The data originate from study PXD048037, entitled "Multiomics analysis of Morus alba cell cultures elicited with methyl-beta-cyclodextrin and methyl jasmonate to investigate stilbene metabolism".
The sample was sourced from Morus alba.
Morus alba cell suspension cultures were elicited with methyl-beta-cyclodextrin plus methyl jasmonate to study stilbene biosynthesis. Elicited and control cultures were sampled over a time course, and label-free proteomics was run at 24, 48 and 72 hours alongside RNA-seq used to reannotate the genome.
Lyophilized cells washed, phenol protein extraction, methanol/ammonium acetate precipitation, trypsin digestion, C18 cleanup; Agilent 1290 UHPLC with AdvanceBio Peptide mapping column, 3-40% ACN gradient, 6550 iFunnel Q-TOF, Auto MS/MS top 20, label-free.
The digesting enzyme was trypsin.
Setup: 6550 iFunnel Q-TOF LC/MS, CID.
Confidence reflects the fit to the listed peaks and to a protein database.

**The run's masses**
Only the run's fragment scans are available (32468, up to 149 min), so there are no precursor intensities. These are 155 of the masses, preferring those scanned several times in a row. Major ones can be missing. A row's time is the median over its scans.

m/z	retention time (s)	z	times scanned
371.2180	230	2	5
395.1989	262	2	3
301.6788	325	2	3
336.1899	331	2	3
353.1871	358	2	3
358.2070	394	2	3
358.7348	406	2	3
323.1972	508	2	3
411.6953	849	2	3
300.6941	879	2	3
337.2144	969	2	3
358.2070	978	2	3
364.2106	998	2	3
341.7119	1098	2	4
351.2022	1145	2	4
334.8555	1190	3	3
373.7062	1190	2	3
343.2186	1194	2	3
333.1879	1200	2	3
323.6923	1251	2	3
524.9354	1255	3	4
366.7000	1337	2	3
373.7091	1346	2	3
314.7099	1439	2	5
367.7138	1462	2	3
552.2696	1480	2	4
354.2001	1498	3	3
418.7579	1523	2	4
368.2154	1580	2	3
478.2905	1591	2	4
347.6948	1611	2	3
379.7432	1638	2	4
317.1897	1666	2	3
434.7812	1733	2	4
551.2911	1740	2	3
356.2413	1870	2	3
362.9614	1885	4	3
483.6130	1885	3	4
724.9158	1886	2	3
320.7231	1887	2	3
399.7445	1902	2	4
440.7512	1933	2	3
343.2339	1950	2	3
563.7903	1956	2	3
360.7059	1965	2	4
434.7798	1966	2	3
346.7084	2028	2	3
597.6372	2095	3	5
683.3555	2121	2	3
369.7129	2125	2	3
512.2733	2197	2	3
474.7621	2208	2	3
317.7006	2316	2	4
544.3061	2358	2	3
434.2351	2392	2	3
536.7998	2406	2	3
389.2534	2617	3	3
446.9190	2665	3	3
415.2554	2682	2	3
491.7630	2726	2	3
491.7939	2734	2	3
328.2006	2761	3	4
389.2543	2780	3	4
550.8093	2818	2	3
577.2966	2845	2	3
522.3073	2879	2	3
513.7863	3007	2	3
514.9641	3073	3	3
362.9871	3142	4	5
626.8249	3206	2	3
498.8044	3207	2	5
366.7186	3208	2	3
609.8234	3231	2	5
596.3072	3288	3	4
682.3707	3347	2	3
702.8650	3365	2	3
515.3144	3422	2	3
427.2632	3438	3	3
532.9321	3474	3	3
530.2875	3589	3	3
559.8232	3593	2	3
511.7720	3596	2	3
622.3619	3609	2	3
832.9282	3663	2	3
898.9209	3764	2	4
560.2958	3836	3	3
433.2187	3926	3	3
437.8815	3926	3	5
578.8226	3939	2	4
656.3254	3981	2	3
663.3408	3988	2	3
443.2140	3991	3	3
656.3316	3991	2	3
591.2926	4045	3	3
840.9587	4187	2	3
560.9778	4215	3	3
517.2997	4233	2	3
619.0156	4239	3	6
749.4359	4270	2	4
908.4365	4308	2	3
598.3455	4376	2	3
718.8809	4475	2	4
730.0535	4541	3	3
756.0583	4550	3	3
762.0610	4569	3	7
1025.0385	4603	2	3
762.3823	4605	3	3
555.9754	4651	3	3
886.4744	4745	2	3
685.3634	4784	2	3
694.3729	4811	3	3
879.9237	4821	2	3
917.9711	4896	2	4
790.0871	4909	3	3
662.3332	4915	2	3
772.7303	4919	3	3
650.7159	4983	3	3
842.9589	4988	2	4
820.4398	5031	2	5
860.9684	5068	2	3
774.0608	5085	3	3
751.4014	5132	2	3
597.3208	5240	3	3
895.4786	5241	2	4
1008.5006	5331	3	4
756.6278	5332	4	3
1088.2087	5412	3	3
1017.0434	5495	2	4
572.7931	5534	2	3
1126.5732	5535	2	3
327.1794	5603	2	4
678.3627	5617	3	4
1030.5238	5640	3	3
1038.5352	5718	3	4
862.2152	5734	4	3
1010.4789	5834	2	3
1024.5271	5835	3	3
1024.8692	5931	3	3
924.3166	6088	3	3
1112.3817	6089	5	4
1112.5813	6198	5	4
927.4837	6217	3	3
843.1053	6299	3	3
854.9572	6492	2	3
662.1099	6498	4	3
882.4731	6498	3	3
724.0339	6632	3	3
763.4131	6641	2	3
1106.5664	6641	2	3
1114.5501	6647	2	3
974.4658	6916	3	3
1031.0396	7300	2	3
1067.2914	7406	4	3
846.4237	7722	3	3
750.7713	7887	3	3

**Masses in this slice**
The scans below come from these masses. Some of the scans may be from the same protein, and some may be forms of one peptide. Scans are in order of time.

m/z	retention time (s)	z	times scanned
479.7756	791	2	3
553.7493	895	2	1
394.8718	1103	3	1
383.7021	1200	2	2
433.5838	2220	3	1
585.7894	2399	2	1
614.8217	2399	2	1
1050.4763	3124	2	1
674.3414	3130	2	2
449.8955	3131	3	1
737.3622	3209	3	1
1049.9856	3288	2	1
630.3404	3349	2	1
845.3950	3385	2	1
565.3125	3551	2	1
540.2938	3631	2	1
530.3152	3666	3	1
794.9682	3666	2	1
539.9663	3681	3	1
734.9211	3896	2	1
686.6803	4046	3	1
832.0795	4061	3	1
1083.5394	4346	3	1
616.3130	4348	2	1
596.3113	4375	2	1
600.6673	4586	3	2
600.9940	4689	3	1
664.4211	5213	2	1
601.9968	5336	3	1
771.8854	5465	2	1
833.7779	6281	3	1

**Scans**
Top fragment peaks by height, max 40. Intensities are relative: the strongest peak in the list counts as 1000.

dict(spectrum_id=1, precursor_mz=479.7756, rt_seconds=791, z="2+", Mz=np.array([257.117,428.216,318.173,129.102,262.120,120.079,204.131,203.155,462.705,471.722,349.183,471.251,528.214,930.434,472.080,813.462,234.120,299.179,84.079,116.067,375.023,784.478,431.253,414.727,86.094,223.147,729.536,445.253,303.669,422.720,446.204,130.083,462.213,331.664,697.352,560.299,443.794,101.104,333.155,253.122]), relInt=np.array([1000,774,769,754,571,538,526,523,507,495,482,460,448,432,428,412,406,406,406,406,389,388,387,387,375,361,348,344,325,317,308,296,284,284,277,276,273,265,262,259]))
Hits: no confident match

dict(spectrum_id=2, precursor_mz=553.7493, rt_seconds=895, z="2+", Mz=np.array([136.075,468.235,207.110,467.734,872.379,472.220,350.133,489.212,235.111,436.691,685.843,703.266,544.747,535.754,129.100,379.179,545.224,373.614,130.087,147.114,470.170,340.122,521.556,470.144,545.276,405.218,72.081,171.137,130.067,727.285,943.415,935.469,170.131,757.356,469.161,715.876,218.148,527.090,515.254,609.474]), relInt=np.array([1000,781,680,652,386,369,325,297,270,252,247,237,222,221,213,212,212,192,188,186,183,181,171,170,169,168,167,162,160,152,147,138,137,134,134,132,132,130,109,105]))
Hits:
- YADSHEWAK	99%
Protein: Glycine cleavage system H protein (L484_009633, W9RF35, Morus notabilis)
Annotation: 147.114: y1, 218.148: y2, 757.356: y6, 379.179: y6++, 872.379: y7, 436.691: y7++, 943.415: y8, 472.220: y8++, 235.111: b2, 350.133: b3, 703.266: b6, 129.100: y1-H2O, 130.087: y1-NH3, 515.254: y4-H2O, 207.110: a2, 544.747: prec-H2O++, 545.224: prec-NH3++, 340.122: internal DSH, 469.161: internal DSHE, 136.075: imm(Y)

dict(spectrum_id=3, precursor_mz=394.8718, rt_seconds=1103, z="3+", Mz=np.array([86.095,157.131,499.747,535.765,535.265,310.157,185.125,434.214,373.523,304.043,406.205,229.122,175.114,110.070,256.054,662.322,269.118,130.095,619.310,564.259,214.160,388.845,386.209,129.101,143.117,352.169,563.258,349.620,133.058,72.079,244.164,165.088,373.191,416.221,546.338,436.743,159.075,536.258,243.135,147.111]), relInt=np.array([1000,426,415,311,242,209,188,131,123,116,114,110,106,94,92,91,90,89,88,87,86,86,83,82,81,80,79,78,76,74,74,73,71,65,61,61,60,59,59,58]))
Hits:
- LAAQHVEMQR	98%
Protein: Protein FLX-like 2 (L484_009687, W9RE05, Morus notabilis)
Annotation: 175.114: y1, 434.214: y3, 563.258: y4, 662.322: y5, 499.747: y8++, 535.265: y9++, 185.125: b2, 157.131: a2, 72.079: imm(V), 86.095: imm(L/I), 110.070: imm(H), 535.765: y9++ isotope

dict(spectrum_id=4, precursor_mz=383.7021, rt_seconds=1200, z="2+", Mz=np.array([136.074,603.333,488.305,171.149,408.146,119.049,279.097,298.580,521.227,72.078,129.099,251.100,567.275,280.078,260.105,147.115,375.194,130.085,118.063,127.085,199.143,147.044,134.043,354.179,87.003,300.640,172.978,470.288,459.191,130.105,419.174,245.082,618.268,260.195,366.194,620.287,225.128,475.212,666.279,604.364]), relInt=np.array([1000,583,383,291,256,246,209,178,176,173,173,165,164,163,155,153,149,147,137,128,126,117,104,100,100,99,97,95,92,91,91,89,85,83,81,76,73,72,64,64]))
Hits: unidentified

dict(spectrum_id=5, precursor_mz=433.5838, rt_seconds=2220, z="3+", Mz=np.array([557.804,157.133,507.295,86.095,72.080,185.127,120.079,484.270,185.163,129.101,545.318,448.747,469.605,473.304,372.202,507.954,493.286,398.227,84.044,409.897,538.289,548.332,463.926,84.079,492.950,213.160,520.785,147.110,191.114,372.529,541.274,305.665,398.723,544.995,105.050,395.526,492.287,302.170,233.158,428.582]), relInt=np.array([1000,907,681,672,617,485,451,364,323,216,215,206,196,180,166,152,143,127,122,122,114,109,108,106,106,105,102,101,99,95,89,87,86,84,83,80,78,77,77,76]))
Hits:
- ALFATGHQALAAK	90%
Protein: RNA-binding protein with multiple splicing 2 (L484_004984, W9SH25, Morus notabilis)
Annotation: 147.110: y1, 473.304: y5, 398.227: y8++, 448.747: y9++, 484.270: y10++, 557.804: y11++, 372.202: y11+++, 409.897: y12+++, 185.127: b2, 129.101: y1-H2O, 157.133: a2, 84.044: imm(Q-NH3), 84.079: imm(K-NH3), 86.095: imm(L/I), 120.079: imm(F)

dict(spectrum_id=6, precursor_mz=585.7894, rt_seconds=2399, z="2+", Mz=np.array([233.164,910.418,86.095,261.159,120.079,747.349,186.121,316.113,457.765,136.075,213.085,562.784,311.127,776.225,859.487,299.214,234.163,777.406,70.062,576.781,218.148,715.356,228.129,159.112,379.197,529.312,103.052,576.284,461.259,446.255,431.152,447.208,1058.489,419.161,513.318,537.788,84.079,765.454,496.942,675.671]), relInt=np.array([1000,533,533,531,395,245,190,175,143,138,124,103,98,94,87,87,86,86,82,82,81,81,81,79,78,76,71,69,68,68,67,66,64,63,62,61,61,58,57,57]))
Hits: unassigned

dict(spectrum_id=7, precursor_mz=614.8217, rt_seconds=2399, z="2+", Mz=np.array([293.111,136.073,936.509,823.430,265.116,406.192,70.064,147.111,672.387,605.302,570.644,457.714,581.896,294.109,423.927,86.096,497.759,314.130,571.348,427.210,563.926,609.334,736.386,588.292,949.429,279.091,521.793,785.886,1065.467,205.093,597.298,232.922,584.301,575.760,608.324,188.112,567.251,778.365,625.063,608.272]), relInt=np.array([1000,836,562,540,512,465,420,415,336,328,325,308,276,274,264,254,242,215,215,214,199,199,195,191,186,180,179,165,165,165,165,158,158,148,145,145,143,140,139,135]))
Hits:
- YEISQNAYIK	90%
Protein: MPN domain-containing protein (L484_014870, W9S237, Morus notabilis)
Annotation: 147.111: y1, 608.324: y5, 736.386: y6, 823.430: y7, 936.509: y8, 293.111: b2, 406.192: b3, 1065.467: b9-NH3, 265.116: a2, 86.096: imm(L/I), 136.073: imm(Y)

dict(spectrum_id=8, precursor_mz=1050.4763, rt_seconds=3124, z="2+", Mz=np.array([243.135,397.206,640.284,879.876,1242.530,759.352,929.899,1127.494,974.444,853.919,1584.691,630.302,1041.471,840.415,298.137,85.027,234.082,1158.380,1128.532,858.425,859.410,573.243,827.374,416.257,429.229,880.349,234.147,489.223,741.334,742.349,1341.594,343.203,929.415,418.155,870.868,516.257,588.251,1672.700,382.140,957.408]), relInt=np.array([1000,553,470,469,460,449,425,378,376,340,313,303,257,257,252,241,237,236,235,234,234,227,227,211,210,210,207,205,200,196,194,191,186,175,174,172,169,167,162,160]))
Hits:
- LEVSSGGEVN[+0.9840]GLMDADQYSK	99%
Protein: Glycine cleavage system H protein (L484_009633, W9RF35, Morus notabilis)
Annotation: 234.147: y2, 397.206: y3, 640.284: y5, 957.408: y8, 1127.494: y10, 1242.530: y11, 1341.594: y12, 1584.691: y15, 879.876: y17++, 929.415: y18++, 243.135: b2, 429.229: b4, 516.257: b5, 630.302: b7, 759.352: b8, 858.425: b9, 870.868: y17-H2O++, 741.334: b8-H2O, 840.415: b9-H2O, 1041.471: prec-H2O++

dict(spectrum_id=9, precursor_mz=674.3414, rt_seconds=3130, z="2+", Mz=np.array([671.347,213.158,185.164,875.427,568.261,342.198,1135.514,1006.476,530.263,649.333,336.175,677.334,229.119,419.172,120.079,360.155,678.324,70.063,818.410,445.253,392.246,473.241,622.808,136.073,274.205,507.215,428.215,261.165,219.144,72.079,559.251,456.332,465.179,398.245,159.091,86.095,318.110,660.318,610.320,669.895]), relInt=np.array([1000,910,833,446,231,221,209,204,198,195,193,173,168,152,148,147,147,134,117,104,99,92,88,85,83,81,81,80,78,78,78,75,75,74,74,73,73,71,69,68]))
Hits:
- LVEMGFPEAQAR	99%
Protein: E2 ubiquitin-conjugating enzyme (L484_008835, W9RHB5, Morus notabilis)
Annotation: 445.253: y4, 671.347: y6, 336.175: y6++, 818.410: y7, 875.427: y8, 1006.476: y9, 1135.514: y10, 568.261: y10++, 213.158: b2, 342.198: b3, 473.241: b4, 530.263: b5, 677.334: b6, 559.251: y10-H2O++, 185.164: a2, 649.333: a6, 229.119: internal VE, 318.110: internal EMG, 360.155: internal VEM, 465.179: internal EMGF, 70.063: imm(P), 72.079: imm(V), 86.095: imm(L/I), 120.079: imm(F)

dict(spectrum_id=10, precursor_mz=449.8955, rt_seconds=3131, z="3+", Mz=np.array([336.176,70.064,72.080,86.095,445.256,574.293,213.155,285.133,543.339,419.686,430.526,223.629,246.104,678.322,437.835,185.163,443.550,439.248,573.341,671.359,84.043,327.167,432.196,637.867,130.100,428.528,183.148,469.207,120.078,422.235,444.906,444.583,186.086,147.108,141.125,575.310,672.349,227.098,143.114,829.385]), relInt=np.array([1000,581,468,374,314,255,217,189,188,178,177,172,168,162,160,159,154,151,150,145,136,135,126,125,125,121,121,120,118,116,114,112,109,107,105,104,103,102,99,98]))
Same neutral mass as scan 9, at another charge and at about the same time. Shared peaks include scan 9's y4, y6 and y6++.
Hits:
- LVEMGFPEAQAR	90%
Protein: E2 ubiquitin-conjugating enzyme (L484_008835, W9RHB5, Morus notabilis)
Annotation: 445.256: y4, 574.293: y5, 671.359: y6, 336.176: y6++, 327.167: y6-H2O++, 185.163: a2, 70.064: imm(P), 72.080: imm(V), 84.043: imm(E-H2O), 86.095: imm(L/I)

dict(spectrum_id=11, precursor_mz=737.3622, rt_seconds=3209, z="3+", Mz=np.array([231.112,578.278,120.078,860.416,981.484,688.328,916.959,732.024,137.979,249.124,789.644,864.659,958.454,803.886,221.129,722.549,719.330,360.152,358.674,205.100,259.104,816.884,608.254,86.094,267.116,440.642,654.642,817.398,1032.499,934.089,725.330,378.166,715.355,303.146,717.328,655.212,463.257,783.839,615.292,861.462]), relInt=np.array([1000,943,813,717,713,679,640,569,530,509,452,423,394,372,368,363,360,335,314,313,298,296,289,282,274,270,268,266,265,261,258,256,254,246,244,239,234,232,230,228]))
Hits:
- FTELSGNDIFKGDAPPSSAEK	90%
Protein: DUF4057 domain-containing protein (L484_021568, W9S3B2, Morus notabilis)
Annotation: 715.355: y7, 958.454: y10, 816.884: y16++, 860.416: y17++, 916.959: y18++, 981.484: y19++, 249.124: b2, 378.166: b3, 578.278: b5, 1032.499: b20++, 231.112: b2-H2O, 360.152: b3-H2O, 221.129: a2, 259.104: internal SGN, 86.094: imm(L/I), 120.078: imm(F)

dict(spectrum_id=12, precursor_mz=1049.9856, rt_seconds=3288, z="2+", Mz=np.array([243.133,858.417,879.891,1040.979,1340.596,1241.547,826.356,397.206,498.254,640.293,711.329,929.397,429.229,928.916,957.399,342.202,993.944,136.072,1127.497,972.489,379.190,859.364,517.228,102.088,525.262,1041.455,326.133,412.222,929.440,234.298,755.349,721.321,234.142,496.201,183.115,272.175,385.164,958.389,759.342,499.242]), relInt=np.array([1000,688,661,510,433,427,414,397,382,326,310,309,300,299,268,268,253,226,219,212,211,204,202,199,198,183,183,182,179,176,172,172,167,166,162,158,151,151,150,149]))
Against scan 8, this peptide measures about 0.98 Da lighter. The peaks in common include scan 8's b4, b8, b9, y2, y3, y5, y8 and y10. Moved by the same mass, divided by the ion's charge: scan 8's y11 to 1241.547, y12 to 1340.596, y18++ to 928.916.
Hits:
- LEVSSGGEVNGLMDADQYSK	99%
Protein: Glycine cleavage system H protein (L484_009633, W9RF35, Morus notabilis)
Annotation: 234.142: y2, 397.206: y3, 525.262: y4, 640.293: y5, 711.329: y6, 826.356: y7, 957.399: y8, 1127.497: y10, 1241.547: y11, 1340.596: y12, 928.916: y18++, 243.133: b2, 342.202: b3, 429.229: b4, 759.342: b8, 858.417: b9, 498.254: b5-H2O, 1040.979: prec-H2O++, 1041.455: prec-NH3++

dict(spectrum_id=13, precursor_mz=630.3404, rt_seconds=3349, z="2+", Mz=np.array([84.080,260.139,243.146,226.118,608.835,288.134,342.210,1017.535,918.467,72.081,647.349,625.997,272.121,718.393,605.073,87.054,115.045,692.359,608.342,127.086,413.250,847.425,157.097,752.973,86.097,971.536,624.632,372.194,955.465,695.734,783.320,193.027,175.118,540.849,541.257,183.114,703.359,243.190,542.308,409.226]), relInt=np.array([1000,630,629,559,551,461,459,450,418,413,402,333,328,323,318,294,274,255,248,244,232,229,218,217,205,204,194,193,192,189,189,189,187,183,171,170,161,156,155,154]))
Hits:
- AK[+43.0058]VAEAMEVLR	75%
- [+43.0058]-AKVAEAMEVLR	15%
The peaks do not settle the modification site.
Protein: Polyadenylate-binding protein (L484_027495, W9RY32, Morus notabilis)
Annotation under the best match: 175.118: y1, 647.349: y5, 718.393: y6, 847.425: y7, 918.467: y8, 1017.535: y9, 243.146: b2, 342.210: b3, 413.250: b4, 226.118: b2-NH3, 955.465: b9-NH3, 272.121: internal AEA, 72.081: imm(V), 86.097: imm(L/I)

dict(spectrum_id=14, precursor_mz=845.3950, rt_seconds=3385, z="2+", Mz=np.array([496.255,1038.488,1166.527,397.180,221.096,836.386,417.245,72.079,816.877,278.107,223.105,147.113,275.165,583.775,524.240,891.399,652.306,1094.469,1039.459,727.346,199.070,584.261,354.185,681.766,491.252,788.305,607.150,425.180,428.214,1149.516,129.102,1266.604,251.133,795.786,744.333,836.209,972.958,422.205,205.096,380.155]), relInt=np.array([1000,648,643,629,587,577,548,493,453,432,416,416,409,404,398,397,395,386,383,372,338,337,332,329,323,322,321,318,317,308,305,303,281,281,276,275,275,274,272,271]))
Hits:
- GYGFVQFDTEEAAQK	99%
Protein: Polyadenylate-binding protein (L484_027495, W9RY32, Morus notabilis)
Annotation: 147.113: y1, 417.245: y4, 891.399: y8, 1166.527: y10, 583.775: y10++, 816.877: y14++, 425.180: b4, 652.306: b6, 129.102: y1-H2O, 1149.516: y10-NH3, 836.386: prec-H2O++, 72.079: imm(V)

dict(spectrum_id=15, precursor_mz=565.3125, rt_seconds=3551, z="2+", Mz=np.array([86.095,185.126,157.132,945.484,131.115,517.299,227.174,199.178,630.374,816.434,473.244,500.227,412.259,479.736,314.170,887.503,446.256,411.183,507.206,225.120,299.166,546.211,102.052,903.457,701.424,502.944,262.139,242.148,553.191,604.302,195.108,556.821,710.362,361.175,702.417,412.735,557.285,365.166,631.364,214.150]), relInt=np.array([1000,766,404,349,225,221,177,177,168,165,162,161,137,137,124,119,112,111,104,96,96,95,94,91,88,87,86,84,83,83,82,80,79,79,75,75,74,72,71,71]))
Hits:
- ALEDAIAALDK	99%
Protein: T-complex protein 1 subunit gamma (L484_020407, W9RFH2, Morus notabilis)
Annotation: 262.139: y2, 446.256: y4, 517.299: y5, 630.374: y6, 701.424: y7, 816.434: y8, 945.484: y9, 473.244: y9++, 185.126: b2, 314.170: b3, 500.227: b5, 411.183: b4-H2O, 157.132: a2, 86.095: imm(L/I)

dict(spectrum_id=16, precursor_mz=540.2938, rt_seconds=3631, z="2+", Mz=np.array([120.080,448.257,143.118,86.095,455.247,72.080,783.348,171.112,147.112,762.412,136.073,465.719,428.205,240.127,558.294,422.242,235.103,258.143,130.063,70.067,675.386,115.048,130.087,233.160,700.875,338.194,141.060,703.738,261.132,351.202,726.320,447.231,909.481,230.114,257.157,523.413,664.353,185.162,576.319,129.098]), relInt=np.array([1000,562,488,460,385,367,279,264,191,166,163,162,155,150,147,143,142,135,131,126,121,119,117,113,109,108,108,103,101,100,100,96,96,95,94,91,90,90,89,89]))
Hits:
- GLFSVQPGFK	90%
Protein: RNA-binding protein with multiple splicing 2 (L484_004984, W9SH25, Morus notabilis)
Annotation: 147.112: y1, 351.202: y3, 448.257: y4, 576.319: y5, 675.386: y6, 338.194: y6++, 762.412: y7, 909.481: y8, 455.247: y8++, 171.112: b2, 130.087: y1-NH3, 143.118: a2, 70.067: imm(P), 72.080: imm(V), 86.095: imm(L/I), 120.080: imm(F)

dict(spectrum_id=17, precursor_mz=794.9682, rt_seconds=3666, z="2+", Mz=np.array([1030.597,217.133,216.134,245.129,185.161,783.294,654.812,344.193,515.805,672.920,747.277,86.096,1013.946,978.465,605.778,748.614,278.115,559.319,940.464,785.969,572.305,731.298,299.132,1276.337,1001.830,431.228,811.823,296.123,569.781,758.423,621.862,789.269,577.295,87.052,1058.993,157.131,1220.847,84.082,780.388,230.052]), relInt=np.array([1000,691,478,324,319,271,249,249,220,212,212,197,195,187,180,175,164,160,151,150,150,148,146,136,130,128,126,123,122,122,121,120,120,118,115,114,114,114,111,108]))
Hits:
- MIVSKPLYVALAQR	60%
Protein: Polyadenylate-binding protein (L484_027495, W9RY32, Morus notabilis), if the peptide is right
Annotation: 1030.597: y9, 515.805: y9++, 245.129: b2, 344.193: b3, 431.228: b4, 559.319: b5, 217.133: a2, 86.096: imm(L/I)

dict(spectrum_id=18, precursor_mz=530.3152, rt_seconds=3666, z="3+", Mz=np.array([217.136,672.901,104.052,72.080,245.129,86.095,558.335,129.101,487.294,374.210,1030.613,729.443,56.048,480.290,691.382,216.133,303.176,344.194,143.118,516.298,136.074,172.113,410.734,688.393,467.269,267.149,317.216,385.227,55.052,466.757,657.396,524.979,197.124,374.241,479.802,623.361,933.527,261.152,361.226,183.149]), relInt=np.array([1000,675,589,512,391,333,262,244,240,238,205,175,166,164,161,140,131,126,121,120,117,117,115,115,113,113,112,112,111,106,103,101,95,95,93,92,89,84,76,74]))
Hits:
- MIVSKPLYVALAQR	99%
Protein: Polyadenylate-binding protein (L484_027495, W9RY32, Morus notabilis)
Annotation: 303.176: y2, 374.210: y3, 487.294: y4, 558.335: y5, 657.396: y6, 410.734: y7++, 933.527: y8, 467.269: y8++, 1030.613: y9, 623.361: y11++, 672.901: y12++, 729.443: y13++, 245.129: b2, 344.194: b3, 385.227: b7++, 466.757: b8++, 516.298: b9++, 217.136: a2, 216.133: internal SK, 72.080: imm(V), 86.095: imm(L/I), 104.052: imm(M), 136.074: imm(Y)

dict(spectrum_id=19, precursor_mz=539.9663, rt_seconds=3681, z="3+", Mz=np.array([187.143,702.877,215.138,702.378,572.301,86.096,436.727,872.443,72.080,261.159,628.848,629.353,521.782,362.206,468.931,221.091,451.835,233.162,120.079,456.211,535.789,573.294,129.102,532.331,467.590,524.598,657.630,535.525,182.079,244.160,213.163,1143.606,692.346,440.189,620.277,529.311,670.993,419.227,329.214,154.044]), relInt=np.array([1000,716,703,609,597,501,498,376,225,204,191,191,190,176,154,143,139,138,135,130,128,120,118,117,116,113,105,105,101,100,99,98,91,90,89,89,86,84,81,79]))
Hits:
- TIFITGLPEDVKER	90%
Protein: RNA-binding protein with multiple splicing 2 (L484_004984, W9SH25, Morus notabilis)
Annotation: 872.443: y7, 436.727: y7++, 521.782: y9++, 1143.606: y10, 572.301: y10++, 628.848: y11++, 702.378: y12++, 215.138: b2, 362.206: b3, 187.143: a2, 233.162: internal IF-CO, 261.159: internal IF, 419.227: internal FITG, 72.080: imm(V), 86.096: imm(L/I), 120.079: imm(F), 629.353: y11++ isotope, 702.877: y12++ isotope

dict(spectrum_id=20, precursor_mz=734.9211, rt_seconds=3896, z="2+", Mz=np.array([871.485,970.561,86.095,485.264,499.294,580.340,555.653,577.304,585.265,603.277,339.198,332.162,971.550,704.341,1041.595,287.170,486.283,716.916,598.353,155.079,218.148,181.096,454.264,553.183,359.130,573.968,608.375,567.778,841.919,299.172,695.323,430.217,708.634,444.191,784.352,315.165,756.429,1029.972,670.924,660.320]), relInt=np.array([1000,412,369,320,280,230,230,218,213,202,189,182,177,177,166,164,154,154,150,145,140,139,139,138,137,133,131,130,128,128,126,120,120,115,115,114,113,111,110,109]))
Hits:
- LGGSLAVPSVQELAK	90%
Protein: Protein SRG1 (L484_015629, W9QY27, Morus notabilis)
Annotation: 218.148: y2, 871.485: y8, 970.561: y9, 1041.595: y10, 315.165: b4, 499.294: b6, 598.353: b7, 756.429: y7-H2O, 580.340: b7-H2O, 287.170: a4, 86.095: imm(L/I)

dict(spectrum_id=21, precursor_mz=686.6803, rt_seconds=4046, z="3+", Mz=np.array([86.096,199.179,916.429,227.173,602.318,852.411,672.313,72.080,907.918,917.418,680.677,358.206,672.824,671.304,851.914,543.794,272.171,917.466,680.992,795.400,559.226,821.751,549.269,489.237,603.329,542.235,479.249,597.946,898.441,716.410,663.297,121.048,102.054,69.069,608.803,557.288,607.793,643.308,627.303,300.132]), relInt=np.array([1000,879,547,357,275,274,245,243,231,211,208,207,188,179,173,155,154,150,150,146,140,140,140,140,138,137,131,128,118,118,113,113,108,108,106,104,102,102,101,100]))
Hits:
- LLENGDRWETEIAENLR	90%
Protein: NADH dehydrogenase [ubiquinone] iron-sulfur protein 8-A (L484_018545, W9QGZ2, Morus notabilis)
Annotation: 602.318: y5, 358.206: y6++, 851.914: y14++, 916.429: y15++, 227.173: b2, 607.793: b10++, 672.313: b11++, 907.918: y15-NH3++, 663.297: b11-H2O++, 199.179: a2, 680.677: prec-H2O+++, 680.992: prec-NH3+++, 86.096: imm(L/I), 102.054: imm(E), 852.411: y14++ isotope

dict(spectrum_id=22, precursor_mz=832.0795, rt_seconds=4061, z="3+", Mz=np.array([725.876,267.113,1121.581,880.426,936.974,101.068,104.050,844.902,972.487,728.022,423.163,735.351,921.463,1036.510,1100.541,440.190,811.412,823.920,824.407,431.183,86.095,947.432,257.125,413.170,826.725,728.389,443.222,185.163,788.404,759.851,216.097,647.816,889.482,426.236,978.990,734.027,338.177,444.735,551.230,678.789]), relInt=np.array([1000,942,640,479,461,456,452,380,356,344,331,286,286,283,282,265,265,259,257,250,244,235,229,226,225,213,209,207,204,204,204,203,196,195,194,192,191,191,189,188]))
Hits:
- MYQQAIAGISHISFGDEESVSPK	90%
Protein: DUF4057 domain-containing protein (L484_021568, W9S3B2, Morus notabilis)
Annotation: 947.432: y9, 647.816: y12++, 759.851: y14++, 844.902: y16++, 880.426: y17++, 936.974: y18++, 972.487: y19++, 1036.510: y20++, 1100.541: y21++, 423.163: b3, 551.230: b4, 735.351: b6, 267.113: a2, 257.125: internal QQ, 86.095: imm(L/I), 104.050: imm(M)

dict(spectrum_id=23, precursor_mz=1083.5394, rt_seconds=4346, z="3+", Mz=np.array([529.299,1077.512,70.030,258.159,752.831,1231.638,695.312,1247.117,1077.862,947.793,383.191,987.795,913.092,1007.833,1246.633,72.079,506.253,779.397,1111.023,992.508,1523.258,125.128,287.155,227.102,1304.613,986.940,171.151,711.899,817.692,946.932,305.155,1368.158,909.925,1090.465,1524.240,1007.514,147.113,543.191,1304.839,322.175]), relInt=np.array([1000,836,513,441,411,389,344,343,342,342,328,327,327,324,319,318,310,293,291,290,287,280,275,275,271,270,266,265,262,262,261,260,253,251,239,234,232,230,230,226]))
Hits:
- VEGNSATVGITDHAQDHLGDVVYVELPEVGK	60%
Protein: Glycine cleavage system H protein (L484_009633, W9RF35, Morus notabilis), if the peptide is right
Annotation: 147.113: y1, 529.299: y5, 1523.258: b29++, 1077.862: prec-NH3+++, 72.079: imm(V)

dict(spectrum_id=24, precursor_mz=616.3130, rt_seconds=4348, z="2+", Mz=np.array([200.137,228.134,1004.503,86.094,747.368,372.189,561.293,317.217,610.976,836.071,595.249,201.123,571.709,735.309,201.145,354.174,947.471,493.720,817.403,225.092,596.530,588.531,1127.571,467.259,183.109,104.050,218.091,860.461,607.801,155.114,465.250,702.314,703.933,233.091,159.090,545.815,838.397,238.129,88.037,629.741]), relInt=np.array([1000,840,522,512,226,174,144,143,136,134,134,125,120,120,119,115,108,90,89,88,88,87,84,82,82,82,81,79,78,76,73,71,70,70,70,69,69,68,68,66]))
Hits:
- NLGSLWEDLGK	90%
Protein: Protein disulfide-isomerase 5-1 (L484_014410, W9RN46, Morus notabilis)
Annotation: 317.217: y3, 561.293: y5, 747.368: y6, 860.461: y7, 947.471: y8, 1004.503: y9, 228.134: b2, 372.189: b4, 354.174: b4-H2O, 467.259: b5-H2O, 200.137: a2, 607.801: prec-NH3++, 201.123: internal SL, 86.094: imm(L/I), 159.090: imm(W)

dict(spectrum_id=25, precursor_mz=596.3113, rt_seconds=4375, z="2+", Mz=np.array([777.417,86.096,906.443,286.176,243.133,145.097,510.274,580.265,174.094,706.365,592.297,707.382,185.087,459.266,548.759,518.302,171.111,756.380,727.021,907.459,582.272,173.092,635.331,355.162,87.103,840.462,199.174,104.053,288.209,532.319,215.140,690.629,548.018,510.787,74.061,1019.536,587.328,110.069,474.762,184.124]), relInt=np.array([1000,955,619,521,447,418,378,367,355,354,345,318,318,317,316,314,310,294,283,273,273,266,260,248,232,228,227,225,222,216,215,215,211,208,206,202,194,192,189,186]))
Hits:
- TAIEAACMLLR	90%
Protein: T-complex protein 1 subunit gamma (L484_020407, W9RFH2, Morus notabilis)
Annotation: 532.319: y4, 635.331: y5, 706.365: y6, 777.417: y7, 906.443: y8, 1019.536: y9, 510.274: y9++, 173.092: b2, 286.176: b3, 74.061: a1, 145.097: a2, 215.140: internal IE-CO, 243.133: internal IE, 86.096: imm(L/I), 104.053: imm(M)

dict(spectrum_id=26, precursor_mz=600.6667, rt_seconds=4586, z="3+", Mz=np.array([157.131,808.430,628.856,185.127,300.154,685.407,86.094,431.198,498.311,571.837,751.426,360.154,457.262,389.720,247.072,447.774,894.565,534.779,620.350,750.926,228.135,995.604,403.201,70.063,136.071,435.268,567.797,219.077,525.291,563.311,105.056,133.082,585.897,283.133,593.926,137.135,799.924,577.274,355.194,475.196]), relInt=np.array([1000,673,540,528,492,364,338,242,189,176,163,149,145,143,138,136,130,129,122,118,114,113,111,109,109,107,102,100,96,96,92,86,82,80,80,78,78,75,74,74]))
Hits:
- ALDMLNFTPLNGKPIR	90%
Protein: Polyadenylate-binding protein (L484_027495, W9RY32, Morus notabilis)
Annotation: 894.565: y8, 447.774: y8++, 995.604: y9, 498.311: y9++, 571.837: y10++, 628.856: y11++, 685.407: y12++, 750.926: y13++, 808.430: y14++, 185.127: b2, 300.154: b3, 431.198: b4, 620.350: y11-NH3++, 799.924: y14-NH3++, 157.131: a2, 403.201: a4, 228.135: internal LN, 70.063: imm(P), 86.094: imm(L/I), 751.426: y13++ isotope

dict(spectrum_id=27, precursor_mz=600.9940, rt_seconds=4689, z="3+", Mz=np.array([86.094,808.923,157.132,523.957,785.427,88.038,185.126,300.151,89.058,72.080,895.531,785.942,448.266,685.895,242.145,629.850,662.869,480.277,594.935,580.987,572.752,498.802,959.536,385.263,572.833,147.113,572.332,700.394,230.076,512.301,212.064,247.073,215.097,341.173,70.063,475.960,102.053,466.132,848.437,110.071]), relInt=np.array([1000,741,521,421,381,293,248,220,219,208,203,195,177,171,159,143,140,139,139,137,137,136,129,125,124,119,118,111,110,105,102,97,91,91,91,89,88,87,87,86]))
Compared with scan 26, this peptide measures about 0.98 Da heavier. The peaks in common include that scan's b2 and b3. Shifted by that mass, divided by the ion's charge: scan 26's y8 to 895.531, y8++ to 448.266, y9++ to 498.802, y10++ to 572.332, y12++ to 685.895.
Hits:
- ALDMLNFTPLN[+0.9840]GKPIR	60%
Protein: Polyadenylate-binding protein (L484_027495, W9RY32, Morus notabilis), if the peptide is right
Annotation: 895.531: y8, 448.266: y8++, 498.802: y9++, 572.332: y10++, 685.895: y12++, 808.923: y14++, 185.126: b2, 300.151: b3, 157.132: a2, 247.073: internal DM, 70.063: imm(P), 86.094: imm(L/I), 88.038: imm(D), 572.833: y10++ isotope

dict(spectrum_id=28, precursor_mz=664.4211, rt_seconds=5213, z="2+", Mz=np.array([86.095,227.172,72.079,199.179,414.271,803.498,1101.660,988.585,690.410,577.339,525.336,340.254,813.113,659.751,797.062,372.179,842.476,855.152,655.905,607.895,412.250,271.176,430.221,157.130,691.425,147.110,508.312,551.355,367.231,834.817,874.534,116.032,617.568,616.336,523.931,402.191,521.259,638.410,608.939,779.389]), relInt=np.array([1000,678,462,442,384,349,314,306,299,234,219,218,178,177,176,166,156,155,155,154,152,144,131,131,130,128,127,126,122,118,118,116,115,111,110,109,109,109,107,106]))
Hits:
- LLLNALIYPGIK	99%
Protein: Nuclear pore complex protein (L484_023128, W9RYG0, Morus notabilis)
Annotation: 147.110: y1, 414.271: y4, 577.339: y5, 690.410: y6, 803.498: y7, 874.534: y8, 988.585: y9, 1101.660: y10, 227.172: b2, 340.254: b3, 525.336: b5, 638.410: b6, 508.312: b5-NH3, 199.179: a2, 655.905: prec-NH3++, 412.250: internal LLNA, 86.095: imm(L/I)

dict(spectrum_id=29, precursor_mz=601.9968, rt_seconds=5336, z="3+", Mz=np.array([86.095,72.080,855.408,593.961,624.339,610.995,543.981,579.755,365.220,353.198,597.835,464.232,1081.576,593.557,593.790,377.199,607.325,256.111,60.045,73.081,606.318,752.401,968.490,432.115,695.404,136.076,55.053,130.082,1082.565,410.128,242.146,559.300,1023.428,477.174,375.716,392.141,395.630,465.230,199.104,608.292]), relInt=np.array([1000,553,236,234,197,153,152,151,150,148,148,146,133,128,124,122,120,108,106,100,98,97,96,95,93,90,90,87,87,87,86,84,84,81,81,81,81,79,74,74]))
Hits:
- EPLANVVLLDYISTEK	90%
Protein: MPN domain-containing protein (L484_014870, W9S237, Morus notabilis)
Annotation: 377.199: y3, 464.232: y4, 855.408: y7, 968.490: y8, 1081.576: y9, 624.339: b6, 559.300: y5-H2O, 606.318: b6-H2O, 199.104: a2, 465.230: internal YIST, 60.045: imm(S), 72.080: imm(V), 86.095: imm(L/I), 136.076: imm(Y)

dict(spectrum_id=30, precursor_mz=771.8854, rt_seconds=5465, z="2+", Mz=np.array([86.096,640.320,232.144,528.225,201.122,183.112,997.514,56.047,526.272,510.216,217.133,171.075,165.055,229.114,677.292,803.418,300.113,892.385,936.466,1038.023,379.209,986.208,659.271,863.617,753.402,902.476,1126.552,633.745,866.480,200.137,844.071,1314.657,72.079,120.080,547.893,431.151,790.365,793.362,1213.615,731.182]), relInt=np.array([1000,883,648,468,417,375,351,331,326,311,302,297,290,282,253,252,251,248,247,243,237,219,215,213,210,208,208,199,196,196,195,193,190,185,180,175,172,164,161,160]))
Hits:
- EVTSEMLLNFFGR	99%
Protein: Uncharacterized RNA-binding protein (L484_018029, W9RRQ2, Morus notabilis)
Annotation: 232.144: y2, 379.209: y3, 526.272: y4, 640.320: y5, 753.402: y6, 866.480: y7, 997.514: y8, 1126.552: y9, 1213.615: y10, 1314.657: y11, 229.114: b2, 677.292: b6, 790.365: b7, 528.225: b5-H2O, 659.271: b6-H2O, 201.122: a2, 72.079: imm(V), 86.096: imm(L/I), 120.080: imm(F)

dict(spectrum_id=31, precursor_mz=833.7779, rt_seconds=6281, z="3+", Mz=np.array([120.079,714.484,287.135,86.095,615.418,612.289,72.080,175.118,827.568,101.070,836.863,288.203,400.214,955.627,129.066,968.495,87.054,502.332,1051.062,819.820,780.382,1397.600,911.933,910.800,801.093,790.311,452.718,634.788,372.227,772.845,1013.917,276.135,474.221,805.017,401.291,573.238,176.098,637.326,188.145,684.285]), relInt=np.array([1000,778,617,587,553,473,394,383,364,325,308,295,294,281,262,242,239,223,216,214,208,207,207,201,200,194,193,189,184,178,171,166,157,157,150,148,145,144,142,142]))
Hits:
- TGKLPDPASTDNAEFQIVLTIIR	90%
Protein: Adenosylhomocysteinase (L484_026840, W9R5W4, Morus notabilis)
Annotation: 175.118: y1, 288.203: y2, 401.291: y3, 502.332: y4, 615.418: y5, 714.484: y6, 827.568: y7, 955.627: y8, 968.495: b10, 276.135: internal FQ, 72.080: imm(V), 86.095: imm(L/I), 87.054: imm(N), 101.070: imm(Q), 120.079: imm(F)

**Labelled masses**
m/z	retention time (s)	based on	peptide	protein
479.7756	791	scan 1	unknown	-
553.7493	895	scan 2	YADSHEWAK	Glycine cleavage system H protein (W9RF35)
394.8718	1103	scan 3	LAAQHVEMQR	Protein FLX-like 2 (W9RE05)
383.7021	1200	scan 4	unknown	-
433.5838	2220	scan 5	ALFATGHQALAAK	RNA-binding protein with multiple splicing 2 (W9SH25)
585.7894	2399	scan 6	unknown	-
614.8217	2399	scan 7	YEISQNAYIK	MPN domain-containing protein (W9S237)
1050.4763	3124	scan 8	LEVSSGGEVN[+0.9840]GLMDADQYSK	Glycine cleavage system H protein (W9RF35)
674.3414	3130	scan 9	LVEMGFPEAQAR	E2 ubiquitin-conjugating enzyme (W9RHB5)
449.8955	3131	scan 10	LVEMGFPEAQAR	E2 ubiquitin-conjugating enzyme (W9RHB5)
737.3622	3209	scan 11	FTELSGNDIFKGDAPPSSAEK	DUF4057 domain-containing protein (W9S3B2)
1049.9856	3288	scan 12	LEVSSGGEVNGLMDADQYSK	Glycine cleavage system H protein (W9RF35)
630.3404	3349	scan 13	AK[+43.0058]VAEAMEVLR (site uncertain)	Polyadenylate-binding protein (W9RY32)
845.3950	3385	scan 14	GYGFVQFDTEEAAQK	Polyadenylate-binding protein (W9RY32)
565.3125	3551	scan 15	ALEDAIAALDK	T-complex protein 1 subunit gamma (W9RFH2)
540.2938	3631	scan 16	GLFSVQPGFK	RNA-binding protein with multiple splicing 2 (W9SH25)
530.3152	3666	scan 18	MIVSKPLYVALAQR	Polyadenylate-binding protein (W9RY32)
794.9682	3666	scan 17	MIVSKPLYVALAQR (uncertain)	Polyadenylate-binding protein (W9RY32), if the peptide is right
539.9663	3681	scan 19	TIFITGLPEDVKER	RNA-binding protein with multiple splicing 2 (W9SH25)
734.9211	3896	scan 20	LGGSLAVPSVQELAK	Protein SRG1 (W9QY27)
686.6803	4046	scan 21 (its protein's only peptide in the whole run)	LLENGDRWETEIAENLR	NADH dehydrogenase [ubiquinone] iron-sulfur protein 8-A (W9QGZ2) (rests on one peptide)
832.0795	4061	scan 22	MYQQAIAGISHISFGDEESVSPK	DUF4057 domain-containing protein (W9S3B2)
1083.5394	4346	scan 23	VEGNSATVGITDHAQDHLGDVVYVELPEVGK (uncertain)	Glycine cleavage system H protein (W9RF35), if the peptide is right
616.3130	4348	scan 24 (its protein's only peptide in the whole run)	NLGSLWEDLGK	Protein disulfide-isomerase 5-1 (W9RN46) (rests on one peptide)
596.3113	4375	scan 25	TAIEAACMLLR	T-complex protein 1 subunit gamma (W9RFH2)
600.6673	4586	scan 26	ALDMLNFTPLNGKPIR	Polyadenylate-binding protein (W9RY32)
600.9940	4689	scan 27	ALDMLNFTPLN[+0.9840]GKPIR (uncertain)	Polyadenylate-binding protein (W9RY32), if the peptide is right
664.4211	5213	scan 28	LLLNALIYPGIK	Nuclear pore complex protein (W9RYG0)
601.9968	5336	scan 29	EPLANVVLLDYISTEK	MPN domain-containing protein (W9S237)
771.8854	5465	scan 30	EVTSEMLLNFFGR	Uncharacterized RNA-binding protein (W9RRQ2)
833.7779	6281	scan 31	TGKLPDPASTDNAEFQIVLTIIR	Adenosylhomocysteinase (W9R5W4)

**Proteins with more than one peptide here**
- Scans 2, 8 and 12: 2 peptides of Glycine cleavage system H protein (L484_009633, W9RF35, Morus notabilis). These scans cover residues 33-41 and 127-146 of its 155 residues. Scan 23 may belong here too.
- Scans 5, 16 and 19: 3 peptides of RNA-binding protein with multiple splicing 2 (L484_004984, W9SH25, Morus notabilis). These scans cover residues 46-59, 87-99 and 293-302 of its 387 residues.
- Scans 7 and 29: 2 peptides of MPN domain-containing protein (L484_014870, W9S237, Morus notabilis). These scans cover residues 7-16 and 164-179 of its 195 residues.
- Scans 11 and 22: 2 peptides of DUF4057 domain-containing protein (L484_021568, W9S3B2, Morus notabilis). These scans cover residues 112-134 and 233-253 of its 296 residues.
- Scans 13, 14, 18 and 26: 4 peptides of Polyadenylate-binding protein (L484_027495, W9RY32, Morus notabilis). These scans cover residues 87-102, 159-173, 376-389 and 615-625 of its 651 residues. Scans 17 and 27 may belong here too.
- Scans 15 and 25: 2 peptides of T-complex protein 1 subunit gamma (L484_020407, W9RFH2, Morus notabilis). These scans cover residues 933-943 and 1314-1324 of its 1362 residues.